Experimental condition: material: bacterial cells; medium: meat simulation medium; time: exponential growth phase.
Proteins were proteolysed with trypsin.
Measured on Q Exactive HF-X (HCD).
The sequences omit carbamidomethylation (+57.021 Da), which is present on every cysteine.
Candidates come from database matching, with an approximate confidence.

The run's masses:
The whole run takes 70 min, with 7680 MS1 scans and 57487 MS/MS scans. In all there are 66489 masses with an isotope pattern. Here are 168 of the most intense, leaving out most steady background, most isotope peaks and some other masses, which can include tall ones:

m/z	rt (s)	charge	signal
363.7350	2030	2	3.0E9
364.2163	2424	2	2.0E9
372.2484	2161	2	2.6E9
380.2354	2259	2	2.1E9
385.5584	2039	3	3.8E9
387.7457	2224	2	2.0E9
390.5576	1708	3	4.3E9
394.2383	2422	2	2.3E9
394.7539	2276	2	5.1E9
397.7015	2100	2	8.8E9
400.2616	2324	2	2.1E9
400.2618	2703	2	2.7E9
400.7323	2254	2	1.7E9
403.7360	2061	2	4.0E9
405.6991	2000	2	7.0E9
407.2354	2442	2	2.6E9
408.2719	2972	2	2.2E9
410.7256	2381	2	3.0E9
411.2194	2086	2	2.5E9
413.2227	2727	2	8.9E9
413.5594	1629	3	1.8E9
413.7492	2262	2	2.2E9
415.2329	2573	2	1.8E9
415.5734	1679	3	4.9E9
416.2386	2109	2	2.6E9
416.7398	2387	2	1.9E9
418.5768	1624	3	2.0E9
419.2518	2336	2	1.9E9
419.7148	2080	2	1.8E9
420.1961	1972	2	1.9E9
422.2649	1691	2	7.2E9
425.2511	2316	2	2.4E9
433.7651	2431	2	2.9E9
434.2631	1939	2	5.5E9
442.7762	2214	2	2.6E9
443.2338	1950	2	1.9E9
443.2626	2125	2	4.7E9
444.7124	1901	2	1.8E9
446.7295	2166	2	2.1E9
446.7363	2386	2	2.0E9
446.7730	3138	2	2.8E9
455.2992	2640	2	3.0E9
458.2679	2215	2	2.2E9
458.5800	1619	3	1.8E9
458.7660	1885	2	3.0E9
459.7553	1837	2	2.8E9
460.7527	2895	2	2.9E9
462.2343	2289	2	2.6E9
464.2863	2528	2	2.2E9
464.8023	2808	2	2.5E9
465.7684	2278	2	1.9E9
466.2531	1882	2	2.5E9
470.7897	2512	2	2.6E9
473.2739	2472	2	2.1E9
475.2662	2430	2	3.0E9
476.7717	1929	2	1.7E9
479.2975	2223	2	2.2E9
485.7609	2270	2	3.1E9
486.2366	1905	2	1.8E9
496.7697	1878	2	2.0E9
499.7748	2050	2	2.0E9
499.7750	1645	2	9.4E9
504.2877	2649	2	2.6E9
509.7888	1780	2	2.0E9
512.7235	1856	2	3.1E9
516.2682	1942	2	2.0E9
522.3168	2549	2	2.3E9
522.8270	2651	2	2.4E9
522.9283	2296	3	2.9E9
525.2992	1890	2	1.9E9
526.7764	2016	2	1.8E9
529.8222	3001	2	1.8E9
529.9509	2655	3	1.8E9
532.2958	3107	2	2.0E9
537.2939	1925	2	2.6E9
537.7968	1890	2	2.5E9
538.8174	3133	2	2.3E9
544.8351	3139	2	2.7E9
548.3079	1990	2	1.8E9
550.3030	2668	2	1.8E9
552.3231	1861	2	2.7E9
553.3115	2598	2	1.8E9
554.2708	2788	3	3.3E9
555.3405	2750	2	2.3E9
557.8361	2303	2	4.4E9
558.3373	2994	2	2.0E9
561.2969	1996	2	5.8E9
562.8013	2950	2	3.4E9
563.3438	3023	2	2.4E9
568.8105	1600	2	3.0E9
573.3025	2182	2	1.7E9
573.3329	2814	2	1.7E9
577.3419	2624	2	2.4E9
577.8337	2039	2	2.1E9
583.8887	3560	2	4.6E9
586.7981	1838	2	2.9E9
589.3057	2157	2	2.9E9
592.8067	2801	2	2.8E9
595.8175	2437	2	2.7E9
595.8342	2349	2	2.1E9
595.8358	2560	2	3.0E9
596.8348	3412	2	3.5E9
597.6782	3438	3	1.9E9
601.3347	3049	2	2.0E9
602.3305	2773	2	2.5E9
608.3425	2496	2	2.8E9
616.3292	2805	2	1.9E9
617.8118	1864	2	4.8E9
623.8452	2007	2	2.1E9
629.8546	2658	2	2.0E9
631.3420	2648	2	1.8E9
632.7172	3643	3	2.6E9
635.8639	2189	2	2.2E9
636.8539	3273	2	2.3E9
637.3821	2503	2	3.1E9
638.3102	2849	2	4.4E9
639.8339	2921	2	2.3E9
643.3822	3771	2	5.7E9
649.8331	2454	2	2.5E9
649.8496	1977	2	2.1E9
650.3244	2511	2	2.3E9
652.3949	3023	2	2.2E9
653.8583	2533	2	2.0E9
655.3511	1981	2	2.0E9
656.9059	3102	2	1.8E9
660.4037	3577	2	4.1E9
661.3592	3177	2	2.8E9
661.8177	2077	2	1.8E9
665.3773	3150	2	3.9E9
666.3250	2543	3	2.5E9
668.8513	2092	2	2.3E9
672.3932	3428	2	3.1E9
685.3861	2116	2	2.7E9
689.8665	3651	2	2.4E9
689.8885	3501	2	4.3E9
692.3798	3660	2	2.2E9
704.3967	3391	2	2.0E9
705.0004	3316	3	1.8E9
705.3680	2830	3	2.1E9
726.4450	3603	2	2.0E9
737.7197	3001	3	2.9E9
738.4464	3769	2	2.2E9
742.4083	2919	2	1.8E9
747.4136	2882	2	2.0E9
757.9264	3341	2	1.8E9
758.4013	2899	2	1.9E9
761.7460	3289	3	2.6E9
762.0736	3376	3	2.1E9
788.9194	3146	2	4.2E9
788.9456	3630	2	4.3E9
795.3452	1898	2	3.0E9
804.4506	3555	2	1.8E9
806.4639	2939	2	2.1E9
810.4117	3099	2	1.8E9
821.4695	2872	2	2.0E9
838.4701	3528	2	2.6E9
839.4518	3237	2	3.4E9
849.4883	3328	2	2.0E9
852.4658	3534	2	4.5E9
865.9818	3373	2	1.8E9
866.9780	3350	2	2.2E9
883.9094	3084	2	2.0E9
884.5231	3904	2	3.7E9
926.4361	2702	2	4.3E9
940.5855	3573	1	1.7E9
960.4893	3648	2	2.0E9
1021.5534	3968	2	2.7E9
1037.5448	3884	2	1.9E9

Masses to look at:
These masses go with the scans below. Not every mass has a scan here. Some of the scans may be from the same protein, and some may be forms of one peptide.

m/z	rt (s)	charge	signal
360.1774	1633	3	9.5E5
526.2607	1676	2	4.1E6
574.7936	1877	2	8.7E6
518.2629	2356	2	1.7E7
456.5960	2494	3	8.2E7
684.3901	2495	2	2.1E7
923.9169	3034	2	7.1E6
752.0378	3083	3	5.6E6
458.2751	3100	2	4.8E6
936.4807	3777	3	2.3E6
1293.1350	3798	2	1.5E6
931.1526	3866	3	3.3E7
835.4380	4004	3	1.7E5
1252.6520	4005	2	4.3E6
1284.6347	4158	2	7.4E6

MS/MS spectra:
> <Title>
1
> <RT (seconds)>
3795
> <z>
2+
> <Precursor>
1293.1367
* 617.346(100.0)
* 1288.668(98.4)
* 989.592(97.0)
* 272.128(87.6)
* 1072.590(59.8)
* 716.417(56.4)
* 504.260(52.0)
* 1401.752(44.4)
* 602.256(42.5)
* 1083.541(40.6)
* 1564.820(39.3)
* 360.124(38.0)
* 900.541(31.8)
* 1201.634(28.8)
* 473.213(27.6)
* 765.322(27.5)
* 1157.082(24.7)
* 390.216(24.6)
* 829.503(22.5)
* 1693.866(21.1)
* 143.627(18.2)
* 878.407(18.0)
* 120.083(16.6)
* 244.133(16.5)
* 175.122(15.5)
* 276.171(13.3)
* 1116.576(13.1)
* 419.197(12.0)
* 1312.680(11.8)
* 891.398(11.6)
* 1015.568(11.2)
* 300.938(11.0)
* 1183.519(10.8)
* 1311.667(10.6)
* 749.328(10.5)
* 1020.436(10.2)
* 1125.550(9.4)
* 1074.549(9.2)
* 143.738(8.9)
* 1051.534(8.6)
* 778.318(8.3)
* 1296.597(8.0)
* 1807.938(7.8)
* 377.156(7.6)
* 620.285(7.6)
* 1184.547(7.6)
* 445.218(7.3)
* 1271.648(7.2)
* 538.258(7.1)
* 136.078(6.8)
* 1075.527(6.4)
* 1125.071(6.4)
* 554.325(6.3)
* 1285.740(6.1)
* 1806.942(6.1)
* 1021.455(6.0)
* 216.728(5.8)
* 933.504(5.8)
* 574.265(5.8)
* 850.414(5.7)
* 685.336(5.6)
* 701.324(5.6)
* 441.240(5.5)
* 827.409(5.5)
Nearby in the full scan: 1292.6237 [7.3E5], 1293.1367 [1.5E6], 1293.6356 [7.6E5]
Fragment annotation: y5+ at 617.346, y12+ at 1288.668, b3+ at 272.128, y10+ at 1072.590, y6+ at 716.417, y4+ at 504.260, y13+ at 1401.752, PDM[Oxidation]LE internal at 602.256, y19++ at 1083.541, y14+ at 1564.820, y8+ at 900.541, y11+ at 1201.634, PDM[Oxidation]L internal at 473.213, PDM[Oxidation]LEY internal at 765.322, y20++ at 1157.082, y3+ at 390.216, y7+ at 829.503, y15+ at 1693.866, imm(F) at 120.083, a3+ at 244.133, y1+ at 175.122, y2+ at 276.171, b4+ at 419.197, b8+ at 891.398, y9+ at 1015.568, b10+ at 1183.519, y19-CH4SO++ at 1051.534, b7+ at 778.318, b11+ at 1296.597, y16+ 13C at 1807.938, y12-NH3+ at 1271.648, imm(Y) at 136.078, y20-CH4SO++ at 1125.071, y16+ at 1806.942, b8-CH4SO+ at 827.409
ID: DGVFPDM[Oxidation]LEYLSEGDALVLNNTR selected as M+1
Certainty: confident
Alternative assignments: none found
From: S-adenosylmethionine:tRNA ribosyltransferase-isomerase (queA, A0A1D2KIQ1)

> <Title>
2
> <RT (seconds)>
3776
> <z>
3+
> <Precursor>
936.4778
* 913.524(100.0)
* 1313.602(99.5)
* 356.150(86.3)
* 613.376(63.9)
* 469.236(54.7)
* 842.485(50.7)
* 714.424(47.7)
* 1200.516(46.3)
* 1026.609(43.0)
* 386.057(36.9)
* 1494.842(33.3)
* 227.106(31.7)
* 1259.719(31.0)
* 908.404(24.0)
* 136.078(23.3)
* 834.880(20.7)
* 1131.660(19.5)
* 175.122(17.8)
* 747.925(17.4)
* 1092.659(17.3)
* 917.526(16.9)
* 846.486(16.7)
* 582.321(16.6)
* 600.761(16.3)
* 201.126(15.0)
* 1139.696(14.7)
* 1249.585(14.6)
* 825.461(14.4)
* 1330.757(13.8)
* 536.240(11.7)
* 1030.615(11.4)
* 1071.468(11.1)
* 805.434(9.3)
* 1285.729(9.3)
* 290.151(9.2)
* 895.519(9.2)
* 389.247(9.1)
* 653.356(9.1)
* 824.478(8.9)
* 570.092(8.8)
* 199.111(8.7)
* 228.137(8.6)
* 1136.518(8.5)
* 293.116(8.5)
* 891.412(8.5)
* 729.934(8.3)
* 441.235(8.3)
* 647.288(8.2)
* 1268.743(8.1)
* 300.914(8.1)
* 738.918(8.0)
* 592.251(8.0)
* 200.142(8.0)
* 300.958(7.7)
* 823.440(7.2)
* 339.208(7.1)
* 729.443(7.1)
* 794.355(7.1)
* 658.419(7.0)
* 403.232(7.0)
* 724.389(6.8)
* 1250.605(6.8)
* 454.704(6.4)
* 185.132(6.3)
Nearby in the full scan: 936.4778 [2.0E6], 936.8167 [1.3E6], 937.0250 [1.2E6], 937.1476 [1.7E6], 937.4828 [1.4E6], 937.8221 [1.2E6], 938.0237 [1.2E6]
Fragment annotation: y8+ at 913.524, b10+ at 1313.602, PEE internal at 356.150, y5+ at 613.376, ELPE internal at 469.236, y7+ at 842.485, y6+ at 714.424, b9+ at 1200.516, y9+ at 1026.609, y13+ at 1494.842, PE internal at 227.106, b7+ at 908.404, imm(Y) at 136.078, b13++ at 834.880, y1+ at 175.122, y13++ at 747.925, PEELI internal at 582.321, b9++ at 600.761, y10+ at 1139.696, y7-NH3+ at 825.461, b8++ at 536.240, b8+ at 1071.468, y2+ at 290.151, y8-H2O+ at 895.519, PEELIA internal at 653.356, y7-H2O+ at 824.478, TP internal at 199.111, b9-CH4SO+ at 1136.518, YE internal at 293.116, b14++ at 891.412, b5+ at 647.288, y11+ at 1268.743, y13-H2O++ at 738.918, b9-NH3++ at 592.251, b6+ at 794.355, y3+ at 403.232, b7++ at 454.704, IA internal at 185.132
ID: M[Oxidation]RVEDFNYELPEELIAQTPLLDR
Certainty: probable
Alternative assignments: none found
From: S-adenosylmethionine:tRNA ribosyltransferase-isomerase (queA, A0A1D2KIQ1)
Probable co-eluting peptide: SLVDQAGATLAGMGIVIEK [z=2] - b2+ at 201.126, y3+ at 389.247, y6+ at 658.419, y8+ at 846.486, y9+ at 917.526, y10+ at 1030.615, y11+ at 1131.660, y13+ at 1259.719, y14+ at 1330.757

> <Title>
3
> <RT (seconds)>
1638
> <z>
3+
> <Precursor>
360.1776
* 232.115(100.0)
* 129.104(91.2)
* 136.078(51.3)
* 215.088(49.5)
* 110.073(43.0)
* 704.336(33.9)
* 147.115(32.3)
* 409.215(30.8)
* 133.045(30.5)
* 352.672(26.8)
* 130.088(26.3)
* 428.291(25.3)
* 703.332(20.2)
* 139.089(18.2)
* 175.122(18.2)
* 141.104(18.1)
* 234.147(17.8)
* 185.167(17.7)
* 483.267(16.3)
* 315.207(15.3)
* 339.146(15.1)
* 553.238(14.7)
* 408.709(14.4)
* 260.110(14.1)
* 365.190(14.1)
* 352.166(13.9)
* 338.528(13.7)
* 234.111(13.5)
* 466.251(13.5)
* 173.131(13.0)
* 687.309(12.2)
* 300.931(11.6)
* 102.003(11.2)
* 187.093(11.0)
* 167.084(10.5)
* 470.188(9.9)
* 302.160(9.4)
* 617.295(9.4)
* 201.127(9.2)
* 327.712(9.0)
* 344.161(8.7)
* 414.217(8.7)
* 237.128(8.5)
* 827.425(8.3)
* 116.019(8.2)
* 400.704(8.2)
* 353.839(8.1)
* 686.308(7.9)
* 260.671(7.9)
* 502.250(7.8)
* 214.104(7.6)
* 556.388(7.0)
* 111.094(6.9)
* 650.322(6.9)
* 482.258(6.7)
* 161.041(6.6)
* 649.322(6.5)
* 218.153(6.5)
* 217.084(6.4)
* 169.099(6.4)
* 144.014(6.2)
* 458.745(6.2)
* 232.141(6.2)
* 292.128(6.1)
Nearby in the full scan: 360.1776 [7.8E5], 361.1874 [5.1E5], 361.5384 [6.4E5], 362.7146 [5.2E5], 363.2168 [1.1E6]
Fragment annotation: a2+ at 232.115, y1-H2O+ at 129.104, imm(H) at 110.073, y6+ 13C at 704.336, y1+ at 147.115, y7++ 13C at 409.215, a1+ at 133.045, y1-NH3+ at 130.088, y6+ at 703.332, y2+ at 234.147, SNH internal at 339.146, y7++ at 408.709, b2+ at 260.110, y3+ at 365.190, y6++ at 352.166, y6-NH3+ 13C at 687.309, SNHM internal at 470.188, y6-NH3+ at 686.308, y4+ at 502.250
ID: CVLSNHMSK selected as M+3
Certainty: probable
Alternative assignments: none found
From: Collagenase-like protease (yrrO, A0A1D2LTC6)

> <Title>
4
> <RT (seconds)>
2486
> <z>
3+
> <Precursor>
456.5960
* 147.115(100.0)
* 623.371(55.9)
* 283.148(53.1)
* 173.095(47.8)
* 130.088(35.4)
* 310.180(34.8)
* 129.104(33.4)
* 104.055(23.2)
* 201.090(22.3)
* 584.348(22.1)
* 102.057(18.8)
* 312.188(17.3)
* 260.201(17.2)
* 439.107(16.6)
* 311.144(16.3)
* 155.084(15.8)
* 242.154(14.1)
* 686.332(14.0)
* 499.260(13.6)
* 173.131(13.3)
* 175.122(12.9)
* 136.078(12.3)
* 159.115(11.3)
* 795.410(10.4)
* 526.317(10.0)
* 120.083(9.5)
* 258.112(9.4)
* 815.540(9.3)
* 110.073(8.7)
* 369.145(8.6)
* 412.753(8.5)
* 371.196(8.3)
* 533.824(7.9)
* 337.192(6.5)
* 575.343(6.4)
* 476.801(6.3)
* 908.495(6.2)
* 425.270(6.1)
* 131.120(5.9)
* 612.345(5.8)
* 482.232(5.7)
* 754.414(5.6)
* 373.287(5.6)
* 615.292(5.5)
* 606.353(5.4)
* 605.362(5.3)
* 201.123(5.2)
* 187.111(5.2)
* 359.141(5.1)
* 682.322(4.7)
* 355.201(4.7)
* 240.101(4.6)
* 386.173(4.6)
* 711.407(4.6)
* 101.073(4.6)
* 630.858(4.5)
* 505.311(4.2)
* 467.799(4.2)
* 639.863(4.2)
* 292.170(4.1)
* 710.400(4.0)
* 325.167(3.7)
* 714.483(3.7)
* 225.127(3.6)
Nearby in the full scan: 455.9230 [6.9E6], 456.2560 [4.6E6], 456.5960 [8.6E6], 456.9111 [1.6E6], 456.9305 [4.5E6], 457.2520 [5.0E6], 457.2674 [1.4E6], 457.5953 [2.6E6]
Fragment annotation: y1+ at 147.115, a2+ at 173.095, y1-NH3+ at 130.088, y1-H2O+ at 129.104, b2+ at 201.090, y11++ at 584.348, imm(E) at 102.057, y2+ at 260.201, y7+ at 815.540, imm(H) at 110.073, y10++ at 533.824, y11-H2O++ at 575.343, y8++ at 476.801, y3+ at 373.287, y9++ at 505.311, y8-H2O++ at 467.799, y12-H2O++ at 639.863, y6+ at 714.483
ID: AETGGHTEVLLLK
Certainty: confident
Alternative assignments: none found
From: S-adenosylmethionine:tRNA ribosyltransferase-isomerase (queA, A0A1D2KIQ1)
Probable co-eluting peptide: IQEQLMPTIHR [z=3] - y1+ at 175.122, b2+ at 242.154, b3+ at 371.196, y3+ at 425.270, b4+ at 499.260, y4+ at 526.317, b5+ at 612.345, y5+ at 623.371, y6+ at 754.414

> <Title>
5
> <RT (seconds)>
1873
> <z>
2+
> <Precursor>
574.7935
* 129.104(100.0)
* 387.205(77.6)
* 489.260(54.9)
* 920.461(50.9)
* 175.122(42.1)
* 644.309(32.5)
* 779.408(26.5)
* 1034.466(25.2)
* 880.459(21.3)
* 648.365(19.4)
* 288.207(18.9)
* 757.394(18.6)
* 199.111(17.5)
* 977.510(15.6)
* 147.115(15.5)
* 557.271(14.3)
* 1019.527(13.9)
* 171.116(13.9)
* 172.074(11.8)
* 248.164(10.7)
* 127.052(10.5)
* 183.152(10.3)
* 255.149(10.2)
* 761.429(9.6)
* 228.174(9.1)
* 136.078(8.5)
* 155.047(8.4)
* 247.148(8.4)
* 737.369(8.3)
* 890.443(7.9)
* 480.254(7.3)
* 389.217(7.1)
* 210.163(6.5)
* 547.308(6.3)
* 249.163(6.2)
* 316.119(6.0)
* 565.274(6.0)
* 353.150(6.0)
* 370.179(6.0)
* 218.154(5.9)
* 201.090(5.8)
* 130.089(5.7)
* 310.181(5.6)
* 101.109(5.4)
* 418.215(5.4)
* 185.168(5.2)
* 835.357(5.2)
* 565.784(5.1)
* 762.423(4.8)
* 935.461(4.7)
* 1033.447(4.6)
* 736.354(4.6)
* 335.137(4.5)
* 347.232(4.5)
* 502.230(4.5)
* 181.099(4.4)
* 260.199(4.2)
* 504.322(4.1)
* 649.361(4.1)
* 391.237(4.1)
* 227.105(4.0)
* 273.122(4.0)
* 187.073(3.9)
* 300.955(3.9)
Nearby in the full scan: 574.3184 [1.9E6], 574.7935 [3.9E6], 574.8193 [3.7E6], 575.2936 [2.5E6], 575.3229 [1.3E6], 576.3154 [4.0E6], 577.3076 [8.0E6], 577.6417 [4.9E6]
Fragment annotation: y1-H2O+ at 129.104, y9++ at 489.260, y7+ at 779.408, y8+ at 880.459, y6+ at 648.365, y9+ at 977.510, y1+ at 147.115, b2+ at 172.074, y2+ at 248.164, b2-NH3+ at 155.047, y9-H2O++ at 480.254, b4-NH3+ at 353.150, b4+ at 370.179, y1-NH3+ at 130.089, imm(K) at 101.109, parent-H2O++ at 565.784, y3+ at 347.232
ID: GNPTMTAEVTK
Certainty: confident
Alternative assignments: none found
From: Phage major capsid protein (CNY62_02465, A0A291BVU1)
Probable co-eluting peptide: KVYLAADPDR [z=2] - y1+ at 175.122, b2+ at 228.174, y3+ at 387.205, b3+ at 391.237, y4+ at 502.230, b4+ at 504.322, y6+ at 644.309, y7+ at 757.394, b7+ at 761.429, y8+ at 920.461, y9+ at 1019.527

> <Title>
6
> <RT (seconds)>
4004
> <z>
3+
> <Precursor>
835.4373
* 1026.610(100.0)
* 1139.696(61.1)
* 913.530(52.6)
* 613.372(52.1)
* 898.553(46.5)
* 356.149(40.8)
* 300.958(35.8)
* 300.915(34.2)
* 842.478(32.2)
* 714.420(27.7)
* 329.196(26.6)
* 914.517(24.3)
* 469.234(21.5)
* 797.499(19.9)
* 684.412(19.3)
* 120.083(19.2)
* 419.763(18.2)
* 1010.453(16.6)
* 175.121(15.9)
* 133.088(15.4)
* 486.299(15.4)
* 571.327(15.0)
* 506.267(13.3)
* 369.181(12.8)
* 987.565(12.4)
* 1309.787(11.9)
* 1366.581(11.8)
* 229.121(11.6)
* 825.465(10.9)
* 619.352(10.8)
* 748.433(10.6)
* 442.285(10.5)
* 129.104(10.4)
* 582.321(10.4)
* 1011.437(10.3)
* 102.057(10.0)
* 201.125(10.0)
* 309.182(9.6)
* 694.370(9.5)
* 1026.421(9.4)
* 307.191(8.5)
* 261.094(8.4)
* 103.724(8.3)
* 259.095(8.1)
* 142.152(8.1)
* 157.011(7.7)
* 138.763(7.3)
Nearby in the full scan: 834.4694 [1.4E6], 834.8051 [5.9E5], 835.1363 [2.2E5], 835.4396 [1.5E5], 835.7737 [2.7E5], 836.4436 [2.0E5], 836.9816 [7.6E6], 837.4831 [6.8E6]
Compared with scan 2, the neutral mass is about 303.12 Da lighter. The peaks in common include that scan's y1+, y5+, y6+, y7+, y8+, y9+ and y10+.
Fragment annotation: y9+ at 1026.610, y10+ at 1139.696, y8+ at 913.530, y5+ at 613.372, PEE internal at 356.149, y7+ at 842.478, y6+ at 714.420, ELPE internal at 469.234, imm(F) at 120.083, b8+ at 1010.453, y1+ at 175.121, b2+ at 229.121, y7-NH3+ at 825.465, PEELI internal at 582.321, imm(E) at 102.057, a2+ at 201.125, y5++ at 307.191
ID: VEDFNYELPEELIAQTPLLDR
Certainty: probable
Alternative assignments: none found
From: S-adenosylmethionine:tRNA ribosyltransferase-isomerase (queA, A0A1D2KIQ1)

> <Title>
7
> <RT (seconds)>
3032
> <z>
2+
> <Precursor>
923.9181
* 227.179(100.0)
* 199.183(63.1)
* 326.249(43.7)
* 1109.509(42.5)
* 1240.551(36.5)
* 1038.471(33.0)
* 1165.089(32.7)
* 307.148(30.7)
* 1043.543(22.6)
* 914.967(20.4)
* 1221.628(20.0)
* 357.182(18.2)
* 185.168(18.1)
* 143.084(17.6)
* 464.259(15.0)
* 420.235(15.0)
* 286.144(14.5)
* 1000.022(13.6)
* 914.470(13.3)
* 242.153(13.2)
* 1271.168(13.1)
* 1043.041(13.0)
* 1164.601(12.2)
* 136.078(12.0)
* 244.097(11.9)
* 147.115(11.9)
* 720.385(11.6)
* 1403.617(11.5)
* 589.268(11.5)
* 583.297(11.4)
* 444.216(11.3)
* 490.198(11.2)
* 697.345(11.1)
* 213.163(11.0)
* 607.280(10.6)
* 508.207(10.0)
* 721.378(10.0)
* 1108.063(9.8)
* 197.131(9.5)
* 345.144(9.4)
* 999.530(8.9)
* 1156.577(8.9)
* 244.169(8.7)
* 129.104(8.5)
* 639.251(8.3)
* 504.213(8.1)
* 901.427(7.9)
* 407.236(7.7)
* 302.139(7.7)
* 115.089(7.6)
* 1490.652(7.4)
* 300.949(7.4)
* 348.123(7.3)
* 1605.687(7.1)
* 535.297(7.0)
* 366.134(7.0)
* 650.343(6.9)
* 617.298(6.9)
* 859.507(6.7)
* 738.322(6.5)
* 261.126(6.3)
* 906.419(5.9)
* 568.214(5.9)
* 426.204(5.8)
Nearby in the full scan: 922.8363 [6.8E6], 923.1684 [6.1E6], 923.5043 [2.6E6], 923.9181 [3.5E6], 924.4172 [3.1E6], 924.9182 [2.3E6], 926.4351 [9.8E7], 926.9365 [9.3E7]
Fragment annotation: y9+ at 1109.509, y10+ at 1240.551, y8+ at 1038.471, y2+ at 307.148, b4+ at 357.182, b2+ at 143.084, y3+ at 420.235, AVD internal at 286.144, b3+ at 242.153, imm(Y) at 136.078, y1+ at 147.115, y11+ at 1403.617, b6-H2O+ at 589.268, y4+ at 583.297, b5+ at 444.216, y5+ at 697.345, b6+ at 607.280, y1-H2O+ at 129.104, PENY internal at 504.213, VDS internal at 302.139, a2+ at 115.089, y12+ at 1490.652, DSY-H2O internal at 348.123, y13+ at 1605.687, DSY internal at 366.134, PENYI internal at 617.298, b7+ at 738.322, y7-NH3+ at 906.419, b5-H2O+ at 426.204
ID: AAVDSYMADPENYICK
Certainty: confident
Alternative assignments: none found
From: Collagenase-like protease (yrrO, A0A1D2LTC6)

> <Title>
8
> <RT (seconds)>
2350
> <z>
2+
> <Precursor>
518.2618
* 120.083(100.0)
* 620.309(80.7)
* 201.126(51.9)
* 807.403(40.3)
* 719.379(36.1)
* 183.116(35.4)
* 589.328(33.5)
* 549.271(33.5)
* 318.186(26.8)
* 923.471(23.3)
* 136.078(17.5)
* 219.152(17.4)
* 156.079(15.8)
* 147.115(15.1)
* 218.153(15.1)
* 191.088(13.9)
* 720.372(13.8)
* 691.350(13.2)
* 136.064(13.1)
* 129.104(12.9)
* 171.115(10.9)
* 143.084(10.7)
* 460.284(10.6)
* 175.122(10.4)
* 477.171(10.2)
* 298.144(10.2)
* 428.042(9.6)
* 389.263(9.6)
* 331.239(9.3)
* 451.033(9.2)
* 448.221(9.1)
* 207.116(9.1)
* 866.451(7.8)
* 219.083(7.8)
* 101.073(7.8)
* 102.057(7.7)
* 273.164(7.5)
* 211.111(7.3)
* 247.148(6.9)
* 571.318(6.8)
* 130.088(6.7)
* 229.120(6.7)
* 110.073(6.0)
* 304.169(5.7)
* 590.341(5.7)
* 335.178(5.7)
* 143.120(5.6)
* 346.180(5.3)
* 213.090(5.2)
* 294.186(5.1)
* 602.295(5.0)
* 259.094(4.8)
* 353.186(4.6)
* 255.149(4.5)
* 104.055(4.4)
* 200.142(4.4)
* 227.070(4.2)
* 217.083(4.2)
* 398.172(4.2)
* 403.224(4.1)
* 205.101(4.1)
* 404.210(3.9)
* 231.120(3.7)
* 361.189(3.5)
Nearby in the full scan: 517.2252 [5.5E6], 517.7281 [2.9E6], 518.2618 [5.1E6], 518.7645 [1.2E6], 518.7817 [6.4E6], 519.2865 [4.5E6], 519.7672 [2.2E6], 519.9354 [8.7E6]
Fragment annotation: a2+ at 201.126, y7+ at 807.403, y5+ at 589.328, y1+ at 147.115, y2+ at 218.153, y6+ at 720.372, y1-H2O+ at 129.104, y4+ at 460.284, SMEE internal at 477.171, b3-H2O+ at 298.144, y3+ at 331.239, a1+ at 102.057, b2-H2O+ at 211.111, y5-H2O+ at 571.318, y1-NH3+ at 130.088, b2+ at 229.120, imm(M) at 104.055, y2-H2O+ at 200.142, y7++ at 404.210
ID: EVSMEEIAK
Certainty: confident
Alternative assignments: none found
From: Collagenase-like protease (yrrO, A0A1D2LTC6)
Probable co-eluting peptide: LGFVATSGER [z=2] - b2+ at 171.115, y1+ at 175.122, b3+ at 318.186, y3+ at 361.189, y4+ at 448.221, y5+ at 549.271, y6+ at 620.309, y7+ at 719.379, y8+ at 866.451, y9+ at 923.471

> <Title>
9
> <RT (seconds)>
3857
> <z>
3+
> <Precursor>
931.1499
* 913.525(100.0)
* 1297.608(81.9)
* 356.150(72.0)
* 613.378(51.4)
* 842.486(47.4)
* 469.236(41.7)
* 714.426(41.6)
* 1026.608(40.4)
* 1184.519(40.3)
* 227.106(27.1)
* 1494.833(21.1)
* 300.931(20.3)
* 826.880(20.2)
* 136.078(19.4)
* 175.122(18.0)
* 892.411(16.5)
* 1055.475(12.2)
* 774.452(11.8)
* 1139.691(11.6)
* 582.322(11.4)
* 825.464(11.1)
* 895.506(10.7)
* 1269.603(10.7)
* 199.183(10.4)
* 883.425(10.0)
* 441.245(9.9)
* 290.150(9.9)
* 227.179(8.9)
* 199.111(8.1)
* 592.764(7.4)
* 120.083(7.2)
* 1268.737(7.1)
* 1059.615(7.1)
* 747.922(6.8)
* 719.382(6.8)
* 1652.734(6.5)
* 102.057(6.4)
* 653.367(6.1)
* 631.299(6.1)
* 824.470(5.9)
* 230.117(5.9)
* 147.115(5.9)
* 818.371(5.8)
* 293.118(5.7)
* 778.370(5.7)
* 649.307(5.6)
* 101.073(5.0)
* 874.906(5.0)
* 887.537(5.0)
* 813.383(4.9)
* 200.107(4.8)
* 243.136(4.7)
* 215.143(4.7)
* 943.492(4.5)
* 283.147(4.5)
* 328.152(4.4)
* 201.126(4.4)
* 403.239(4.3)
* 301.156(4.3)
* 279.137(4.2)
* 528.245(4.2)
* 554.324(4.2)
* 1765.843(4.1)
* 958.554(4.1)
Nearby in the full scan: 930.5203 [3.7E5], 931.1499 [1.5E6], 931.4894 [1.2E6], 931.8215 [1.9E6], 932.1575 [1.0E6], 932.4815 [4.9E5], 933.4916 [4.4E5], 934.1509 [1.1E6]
Compared with scan 2, this peptide measures about 15.98 Da lighter. The peaks in common include scan 2's y6+, y7+, y8+, y9+, y10+, y11+, y13+ and y13++. Moved by the same mass, divided by the ion's charge: that scan's b5+ to 631.299, b6+ to 778.370, b7+ to 892.411, b8+ to 1055.475, b8++ to 528.245.
Fragment annotation: y8+ at 913.525, b10+ at 1297.608, PEE internal at 356.150, y5+ at 613.378, y7+ at 842.486, ELPE internal at 469.236, y6+ at 714.426, y9+ at 1026.608, b9+ at 1184.519, PE internal at 227.106, y13+ at 1494.833, b13++ at 826.880, imm(Y) at 136.078, y1+ at 175.122, b7+ at 892.411, b8+ at 1055.475, y10+ at 1139.691, PEELI internal at 582.322, y7-NH3+ at 825.464, y8-H2O+ at 895.506, LI-CO internal at 199.183, b14++ at 883.425, y2+ at 290.150, LI internal at 227.179, TP internal at 199.111, b9++ at 592.764, imm(F) at 120.083, y11+ at 1268.737, y13++ at 747.922, b13+ at 1652.734, imm(E) at 102.057, b5+ at 631.299, y7-H2O+ at 824.470, QT internal at 230.117, b13-NH3++ at 818.371, YE internal at 293.118, b6+ at 778.370, b10++ at 649.307, imm(Q) at 101.073, b14-NH3++ at 874.906, AQ internal at 200.107, EL internal at 243.136, EL-CO internal at 215.143, y3+ at 403.239, AQT internal at 301.156, b8++ at 528.245, b14+ at 1765.843
ID: MRVEDFNYELPEELIAQTPLLDR
Certainty: confident
Alternative assignments: none found
From: S-adenosylmethionine:tRNA ribosyltransferase-isomerase (queA, A0A1D2KIQ1)

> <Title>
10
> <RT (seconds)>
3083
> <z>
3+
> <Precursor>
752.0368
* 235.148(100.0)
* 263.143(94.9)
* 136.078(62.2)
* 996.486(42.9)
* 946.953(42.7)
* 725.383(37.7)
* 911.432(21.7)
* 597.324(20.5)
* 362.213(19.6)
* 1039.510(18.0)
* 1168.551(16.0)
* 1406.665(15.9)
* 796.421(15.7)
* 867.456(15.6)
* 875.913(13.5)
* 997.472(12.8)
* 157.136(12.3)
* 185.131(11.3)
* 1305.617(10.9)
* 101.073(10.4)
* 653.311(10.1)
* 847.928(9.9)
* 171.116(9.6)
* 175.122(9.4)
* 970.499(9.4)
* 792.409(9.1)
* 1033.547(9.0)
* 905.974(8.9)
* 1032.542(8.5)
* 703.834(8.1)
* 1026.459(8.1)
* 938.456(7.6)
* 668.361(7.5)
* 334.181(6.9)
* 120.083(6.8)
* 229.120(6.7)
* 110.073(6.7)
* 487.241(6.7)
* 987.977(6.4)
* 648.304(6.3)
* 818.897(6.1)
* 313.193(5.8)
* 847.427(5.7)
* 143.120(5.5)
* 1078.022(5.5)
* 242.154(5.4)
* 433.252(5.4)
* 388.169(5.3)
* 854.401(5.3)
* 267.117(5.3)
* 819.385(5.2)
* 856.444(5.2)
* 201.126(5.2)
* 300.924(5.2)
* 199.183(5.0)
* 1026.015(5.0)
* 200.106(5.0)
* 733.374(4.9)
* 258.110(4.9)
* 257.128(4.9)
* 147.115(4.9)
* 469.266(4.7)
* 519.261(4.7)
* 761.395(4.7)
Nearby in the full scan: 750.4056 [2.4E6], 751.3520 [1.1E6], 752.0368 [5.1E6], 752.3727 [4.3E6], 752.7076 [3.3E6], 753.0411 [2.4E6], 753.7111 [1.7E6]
Fragment annotation: a2+ at 235.148, b2+ at 263.143, imm(Y) at 136.078, y20++ at 996.486, y19++ at 946.953, y7+ at 725.383, y18++ at 911.432, y5+ at 597.324, b3+ at 362.213, y11+ at 1039.510, y12+ at 1168.551, y14+ at 1406.665, y8+ at 796.421, y9+ at 867.456, y17++ at 875.913, y13+ at 1305.617, y13++ at 653.311, VA internal at 171.116, y1+ at 175.122, y14++ at 703.834, y6+ at 668.361, YVA internal at 334.181, imm(F) at 120.083, imm(H) at 110.073, y20-NH3++ at 987.977, y16++ at 818.897, VA-CO internal at 143.120, y21++ at 1078.022, VAA internal at 242.154, b4+ at 433.252, AANM internal at 388.169, VT internal at 201.126, AAG internal at 200.106, DAA internal at 258.110, AAN internal at 257.128, y3+ at 469.266
ID: VYVAANMVTHEGDAAGAGAFFR
Certainty: confident
Alternative assignments: none found
From: Collagenase-like protease (yrrO, A0A1D2LTC6)
Probable co-eluting peptide: LAQEVQGNEHISALIESEQR [z=3] - b2+ at 185.131, b3+ at 313.193, y4+ at 519.261, y5+ at 648.304, y6+ at 761.395, y9+ at 1032.542

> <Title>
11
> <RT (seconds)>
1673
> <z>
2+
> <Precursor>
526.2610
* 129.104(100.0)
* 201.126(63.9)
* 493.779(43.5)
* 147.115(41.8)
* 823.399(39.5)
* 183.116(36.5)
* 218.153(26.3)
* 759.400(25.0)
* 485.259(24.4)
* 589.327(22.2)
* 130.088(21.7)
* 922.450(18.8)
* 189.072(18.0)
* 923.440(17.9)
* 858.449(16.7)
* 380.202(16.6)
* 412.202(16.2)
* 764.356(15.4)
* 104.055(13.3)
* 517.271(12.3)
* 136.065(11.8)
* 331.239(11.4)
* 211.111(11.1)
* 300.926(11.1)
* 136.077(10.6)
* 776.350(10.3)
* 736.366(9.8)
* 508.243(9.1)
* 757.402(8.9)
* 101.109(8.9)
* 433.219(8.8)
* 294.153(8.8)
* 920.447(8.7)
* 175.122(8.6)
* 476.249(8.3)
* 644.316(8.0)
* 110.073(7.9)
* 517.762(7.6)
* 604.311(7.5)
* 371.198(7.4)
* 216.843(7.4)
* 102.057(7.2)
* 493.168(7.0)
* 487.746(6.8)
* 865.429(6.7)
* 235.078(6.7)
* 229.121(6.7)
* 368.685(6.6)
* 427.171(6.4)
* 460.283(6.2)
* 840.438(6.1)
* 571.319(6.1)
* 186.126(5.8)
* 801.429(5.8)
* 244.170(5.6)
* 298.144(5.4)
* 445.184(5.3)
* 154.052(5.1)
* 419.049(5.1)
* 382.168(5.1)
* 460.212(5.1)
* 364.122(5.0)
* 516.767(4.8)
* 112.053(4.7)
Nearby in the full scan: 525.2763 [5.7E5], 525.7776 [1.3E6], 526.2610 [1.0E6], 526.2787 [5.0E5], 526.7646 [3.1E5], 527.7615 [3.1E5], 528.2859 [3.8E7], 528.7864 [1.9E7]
Compared with scan 8, this peptide measures about 16.00 Da heavier. Recurring here: that scan's b2+, y1+, y2+, y3+, y4+ and y5+. Shifted by that mass, divided by the ion's charge: scan 8's y6+ to 736.366, y7+ to 823.399, y7++ to 412.202.
Fragment annotation: y1-H2O+ at 129.104, a2+ at 201.126, y1+ at 147.115, y7+ at 823.399, y2+ at 218.153, y7-CH4SO+ at 759.400, y5+ at 589.327, y1-NH3+ at 130.088, y7-CH4SO++ at 380.202, y7++ at 412.202, imm(M) at 104.055, y3+ at 331.239, b2-H2O+ at 211.111, y6+ at 736.366, imm(K) at 101.109, a1+ at 102.057, SM[Oxidation]EE internal at 493.168, b2+ at 229.121, y6++ at 368.685, y4+ at 460.283, y5-H2O+ at 571.319, b3-H2O+ at 298.144, b4-H2O+ at 445.184, SM[Oxidation]E internal at 364.122
ID: EVSM[Oxidation]EEIAK
Certainty: confident
Alternative assignments: none found
From: Collagenase-like protease (yrrO, A0A1D2LTC6)
Probable co-eluting peptide: KGPMTEIM[Oxidation]K [z=2] - b2+ at 186.126, y2+ at 294.153, b6+ at 644.316, b7+ at 757.402, y7+ at 865.429, y8+ at 922.450

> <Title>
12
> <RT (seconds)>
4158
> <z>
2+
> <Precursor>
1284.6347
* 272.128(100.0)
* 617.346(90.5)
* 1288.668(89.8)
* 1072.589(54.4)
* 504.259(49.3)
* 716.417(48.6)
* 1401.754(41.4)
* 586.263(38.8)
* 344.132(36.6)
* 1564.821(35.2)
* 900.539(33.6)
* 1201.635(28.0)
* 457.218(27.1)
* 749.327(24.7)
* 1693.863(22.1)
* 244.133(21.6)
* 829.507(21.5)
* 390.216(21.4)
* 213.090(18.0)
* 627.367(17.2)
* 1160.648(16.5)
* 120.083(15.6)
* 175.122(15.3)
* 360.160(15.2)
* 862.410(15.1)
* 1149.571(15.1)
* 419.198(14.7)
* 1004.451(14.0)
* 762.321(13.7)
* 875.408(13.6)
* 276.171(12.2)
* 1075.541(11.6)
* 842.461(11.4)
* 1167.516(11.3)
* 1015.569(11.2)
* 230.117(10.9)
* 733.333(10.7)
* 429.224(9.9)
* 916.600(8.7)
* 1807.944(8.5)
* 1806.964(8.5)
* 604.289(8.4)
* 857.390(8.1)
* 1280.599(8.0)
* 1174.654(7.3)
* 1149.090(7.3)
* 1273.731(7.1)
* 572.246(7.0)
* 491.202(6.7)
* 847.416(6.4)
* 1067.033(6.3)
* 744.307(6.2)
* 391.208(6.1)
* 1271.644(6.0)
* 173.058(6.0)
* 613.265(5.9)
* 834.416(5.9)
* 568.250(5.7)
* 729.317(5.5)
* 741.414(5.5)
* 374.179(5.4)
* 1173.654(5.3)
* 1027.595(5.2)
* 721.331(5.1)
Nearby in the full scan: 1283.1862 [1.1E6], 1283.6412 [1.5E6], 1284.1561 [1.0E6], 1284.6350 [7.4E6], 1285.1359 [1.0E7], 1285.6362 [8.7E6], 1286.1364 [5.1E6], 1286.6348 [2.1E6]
Fragment annotation: b3+ at 272.128, y5+ at 617.346, y12+ at 1288.668, y10+ at 1072.589, y4+ at 504.259, y6+ at 716.417, y13+ at 1401.754, PDMLE internal at 586.263, PDM internal at 344.132, y14+ at 1564.821, y8+ at 900.539, y11+ at 1201.635, PDML internal at 457.218, PDMLEY internal at 749.327, y15+ at 1693.863, a3+ at 244.133, y7+ at 829.507, y3+ at 390.216, PD internal at 213.090, imm(F) at 120.083, y1+ at 175.122, FPD internal at 360.160, b4+ at 419.198, b9+ at 1004.451, b7+ at 762.321, b8+ at 875.408, y2+ at 276.171, y19++ at 1075.541, b10+ at 1167.516, y9+ at 1015.569, y16+ at 1806.964, b11+ at 1280.599, FPDM internal at 491.202, a8+ at 847.416, y19-NH3++ at 1067.033, b7-H2O+ at 744.307, y12-NH3+ at 1271.644, b2+ at 173.058, b6-H2O+ at 613.265, MLE internal at 374.179
ID: DGVFPDMLEYLSEGDALVLNNTR
Certainty: confident
Alternative assignments: none found
From: S-adenosylmethionine:tRNA ribosyltransferase-isomerase (queA, A0A1D2KIQ1)

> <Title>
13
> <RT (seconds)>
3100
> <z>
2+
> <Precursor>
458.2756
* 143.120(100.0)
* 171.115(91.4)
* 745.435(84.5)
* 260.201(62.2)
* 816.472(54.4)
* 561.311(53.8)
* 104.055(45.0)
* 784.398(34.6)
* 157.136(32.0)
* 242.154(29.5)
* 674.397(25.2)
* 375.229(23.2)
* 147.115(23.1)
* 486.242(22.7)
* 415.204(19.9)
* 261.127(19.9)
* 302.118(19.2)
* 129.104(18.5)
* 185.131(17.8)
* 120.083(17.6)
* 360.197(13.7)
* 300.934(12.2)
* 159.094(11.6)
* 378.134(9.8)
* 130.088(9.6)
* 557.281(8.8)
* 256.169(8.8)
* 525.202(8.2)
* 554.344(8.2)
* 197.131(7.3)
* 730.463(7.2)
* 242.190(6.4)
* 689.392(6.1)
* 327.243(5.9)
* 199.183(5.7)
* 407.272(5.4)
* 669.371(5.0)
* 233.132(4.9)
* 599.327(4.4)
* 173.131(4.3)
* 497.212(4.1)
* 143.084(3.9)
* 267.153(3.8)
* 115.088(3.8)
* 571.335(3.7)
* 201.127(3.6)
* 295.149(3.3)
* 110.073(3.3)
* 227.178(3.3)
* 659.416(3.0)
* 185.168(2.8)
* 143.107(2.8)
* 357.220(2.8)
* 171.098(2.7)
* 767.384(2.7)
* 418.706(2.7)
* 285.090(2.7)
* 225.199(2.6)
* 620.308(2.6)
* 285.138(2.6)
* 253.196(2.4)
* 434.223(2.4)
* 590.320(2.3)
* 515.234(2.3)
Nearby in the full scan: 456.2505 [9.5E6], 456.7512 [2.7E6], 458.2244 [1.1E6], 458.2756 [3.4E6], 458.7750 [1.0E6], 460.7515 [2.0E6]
Fragment annotation: a2+ at 143.120, b2+ at 171.115, y6+ at 745.435, y2+ at 260.201, y7+ at 816.472, y4+ at 561.311, AI-CO internal at 157.136, b3+ at 242.154, y5+ at 674.397, y3+ at 375.229, y1+ at 147.115, AIWD internal at 486.242, IWD internal at 415.204, WD internal at 302.118, y1-H2O+ at 129.104, AI internal at 185.131, imm(W) at 159.094, y1-NH3+ at 130.088, AAI internal at 256.169, y2-H2O+ at 242.190, AA internal at 143.084, AA-CO internal at 115.088, y3-H2O+ at 357.220
ID: VAAIWDLK
Certainty: confident
Alternative assignments: none found
From: Phage major capsid protein (CNY62_02465, A0A291BVU1)

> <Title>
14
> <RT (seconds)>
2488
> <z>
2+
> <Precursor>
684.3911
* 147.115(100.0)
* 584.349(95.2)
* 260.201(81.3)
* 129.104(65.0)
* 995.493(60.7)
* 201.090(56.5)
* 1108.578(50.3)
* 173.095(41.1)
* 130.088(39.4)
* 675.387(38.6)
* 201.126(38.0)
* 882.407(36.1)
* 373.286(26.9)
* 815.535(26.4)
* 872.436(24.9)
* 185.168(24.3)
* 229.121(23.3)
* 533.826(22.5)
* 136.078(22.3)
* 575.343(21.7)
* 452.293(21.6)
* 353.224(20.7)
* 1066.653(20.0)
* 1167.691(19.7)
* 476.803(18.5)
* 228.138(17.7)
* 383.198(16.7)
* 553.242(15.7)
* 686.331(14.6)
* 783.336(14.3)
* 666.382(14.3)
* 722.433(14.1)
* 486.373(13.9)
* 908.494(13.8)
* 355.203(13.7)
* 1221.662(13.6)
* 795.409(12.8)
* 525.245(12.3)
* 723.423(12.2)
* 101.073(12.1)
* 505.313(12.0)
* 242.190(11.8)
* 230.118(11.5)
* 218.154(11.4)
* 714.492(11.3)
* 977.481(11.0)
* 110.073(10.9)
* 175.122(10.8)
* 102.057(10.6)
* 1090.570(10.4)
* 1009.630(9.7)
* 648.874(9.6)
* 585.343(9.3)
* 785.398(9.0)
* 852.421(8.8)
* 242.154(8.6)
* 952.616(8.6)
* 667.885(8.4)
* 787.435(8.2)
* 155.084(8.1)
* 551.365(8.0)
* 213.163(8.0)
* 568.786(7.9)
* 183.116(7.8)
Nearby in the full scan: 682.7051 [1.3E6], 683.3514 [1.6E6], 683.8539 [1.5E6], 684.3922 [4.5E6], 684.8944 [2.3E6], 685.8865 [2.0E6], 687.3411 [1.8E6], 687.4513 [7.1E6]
The same neutral mass as scan 4, at another charge and at about the same time. The peaks in common include that scan's y2+, y3+, y6+, y7+, y8++, y9++, y10++ and y11++.
Fragment annotation: y1+ at 147.115, y11++ at 584.349, y2+ at 260.201, y1-H2O+ at 129.104, b10+ at 995.493, b2+ at 201.090, b11+ at 1108.578, a2+ at 173.095, y1-NH3+ at 130.088, parent-H2O++ at 675.387, EV-CO internal at 201.126, b9+ at 882.407, y3+ at 373.286, y7+ at 815.535, VL-CO internal at 185.168, EV internal at 229.121, y10++ at 533.826, y11-H2O++ at 575.343, y11+ at 1167.691, y8++ at 476.803, b6+ at 553.242, b8+ at 783.336, y4+ at 486.373, b12+ at 1221.662, y9++ at 505.313, y2-H2O+ at 242.190, y6+ at 714.492, b10-H2O+ at 977.481, imm(H) at 110.073, imm(E) at 102.057, b11-H2O+ at 1090.570, y12++ at 648.874, VL internal at 213.163
ID: AETGGHTEVLLLK
Certainty: confident
Alternative assignments: none found
From: S-adenosylmethionine:tRNA ribosyltransferase-isomerase (queA, A0A1D2KIQ1)

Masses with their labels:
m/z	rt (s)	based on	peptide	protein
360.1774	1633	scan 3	CVLSNHMSK selected as M+3	yrrO
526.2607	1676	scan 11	EVSM[Oxidation]EEIAK	yrrO
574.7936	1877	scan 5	GNPTMTAEVTK	Phage major capsid protein (A0A291BVU1)
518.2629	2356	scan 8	EVSMEEIAK	yrrO
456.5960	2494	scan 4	AETGGHTEVLLLK	queA
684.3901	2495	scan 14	AETGGHTEVLLLK	queA
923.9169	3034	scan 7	AAVDSYMADPENYICK	yrrO
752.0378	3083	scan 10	VYVAANMVTHEGDAAGAGAFFR	yrrO
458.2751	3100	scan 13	VAAIWDLK	Phage major capsid protein (A0A291BVU1)
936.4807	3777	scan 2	M[Oxidation]RVEDFNYELPEELIAQTPLLDR	queA
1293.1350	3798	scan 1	DGVFPDM[Oxidation]LEYLSEGDALVLNNTR selected as M+1	queA
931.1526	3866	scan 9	MRVEDFNYELPEELIAQTPLLDR	queA
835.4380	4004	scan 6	VEDFNYELPEELIAQTPLLDR	queA
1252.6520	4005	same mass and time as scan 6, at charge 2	VEDFNYELPEELIAQTPLLDR	queA
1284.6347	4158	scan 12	DGVFPDMLEYLSEGDALVLNNTR	queA

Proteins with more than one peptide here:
- Scans 1, 2, 4, 6, 9, 12 and 14: 4 peptides of S-adenosylmethionine:tRNA ribosyltransferase-isomerase (queA, A0A1D2KIQ1). These scans cover residues 1-23, 40-62 and 73-85 of its 343 residues.
- Scans 3, 7, 8, 10 and 11: 4 peptides of Collagenase-like protease (yrrO, A0A1D2LTC6). These scans cover residues 66-87, 147-155, 180-188 and 273-288 of its 411 residues.
- Scans 5 and 13: 2 peptides of Phage major capsid protein (CNY62_02465, A0A291BVU1). These scans cover residues 67-77 and 365-372 of its 380 residues.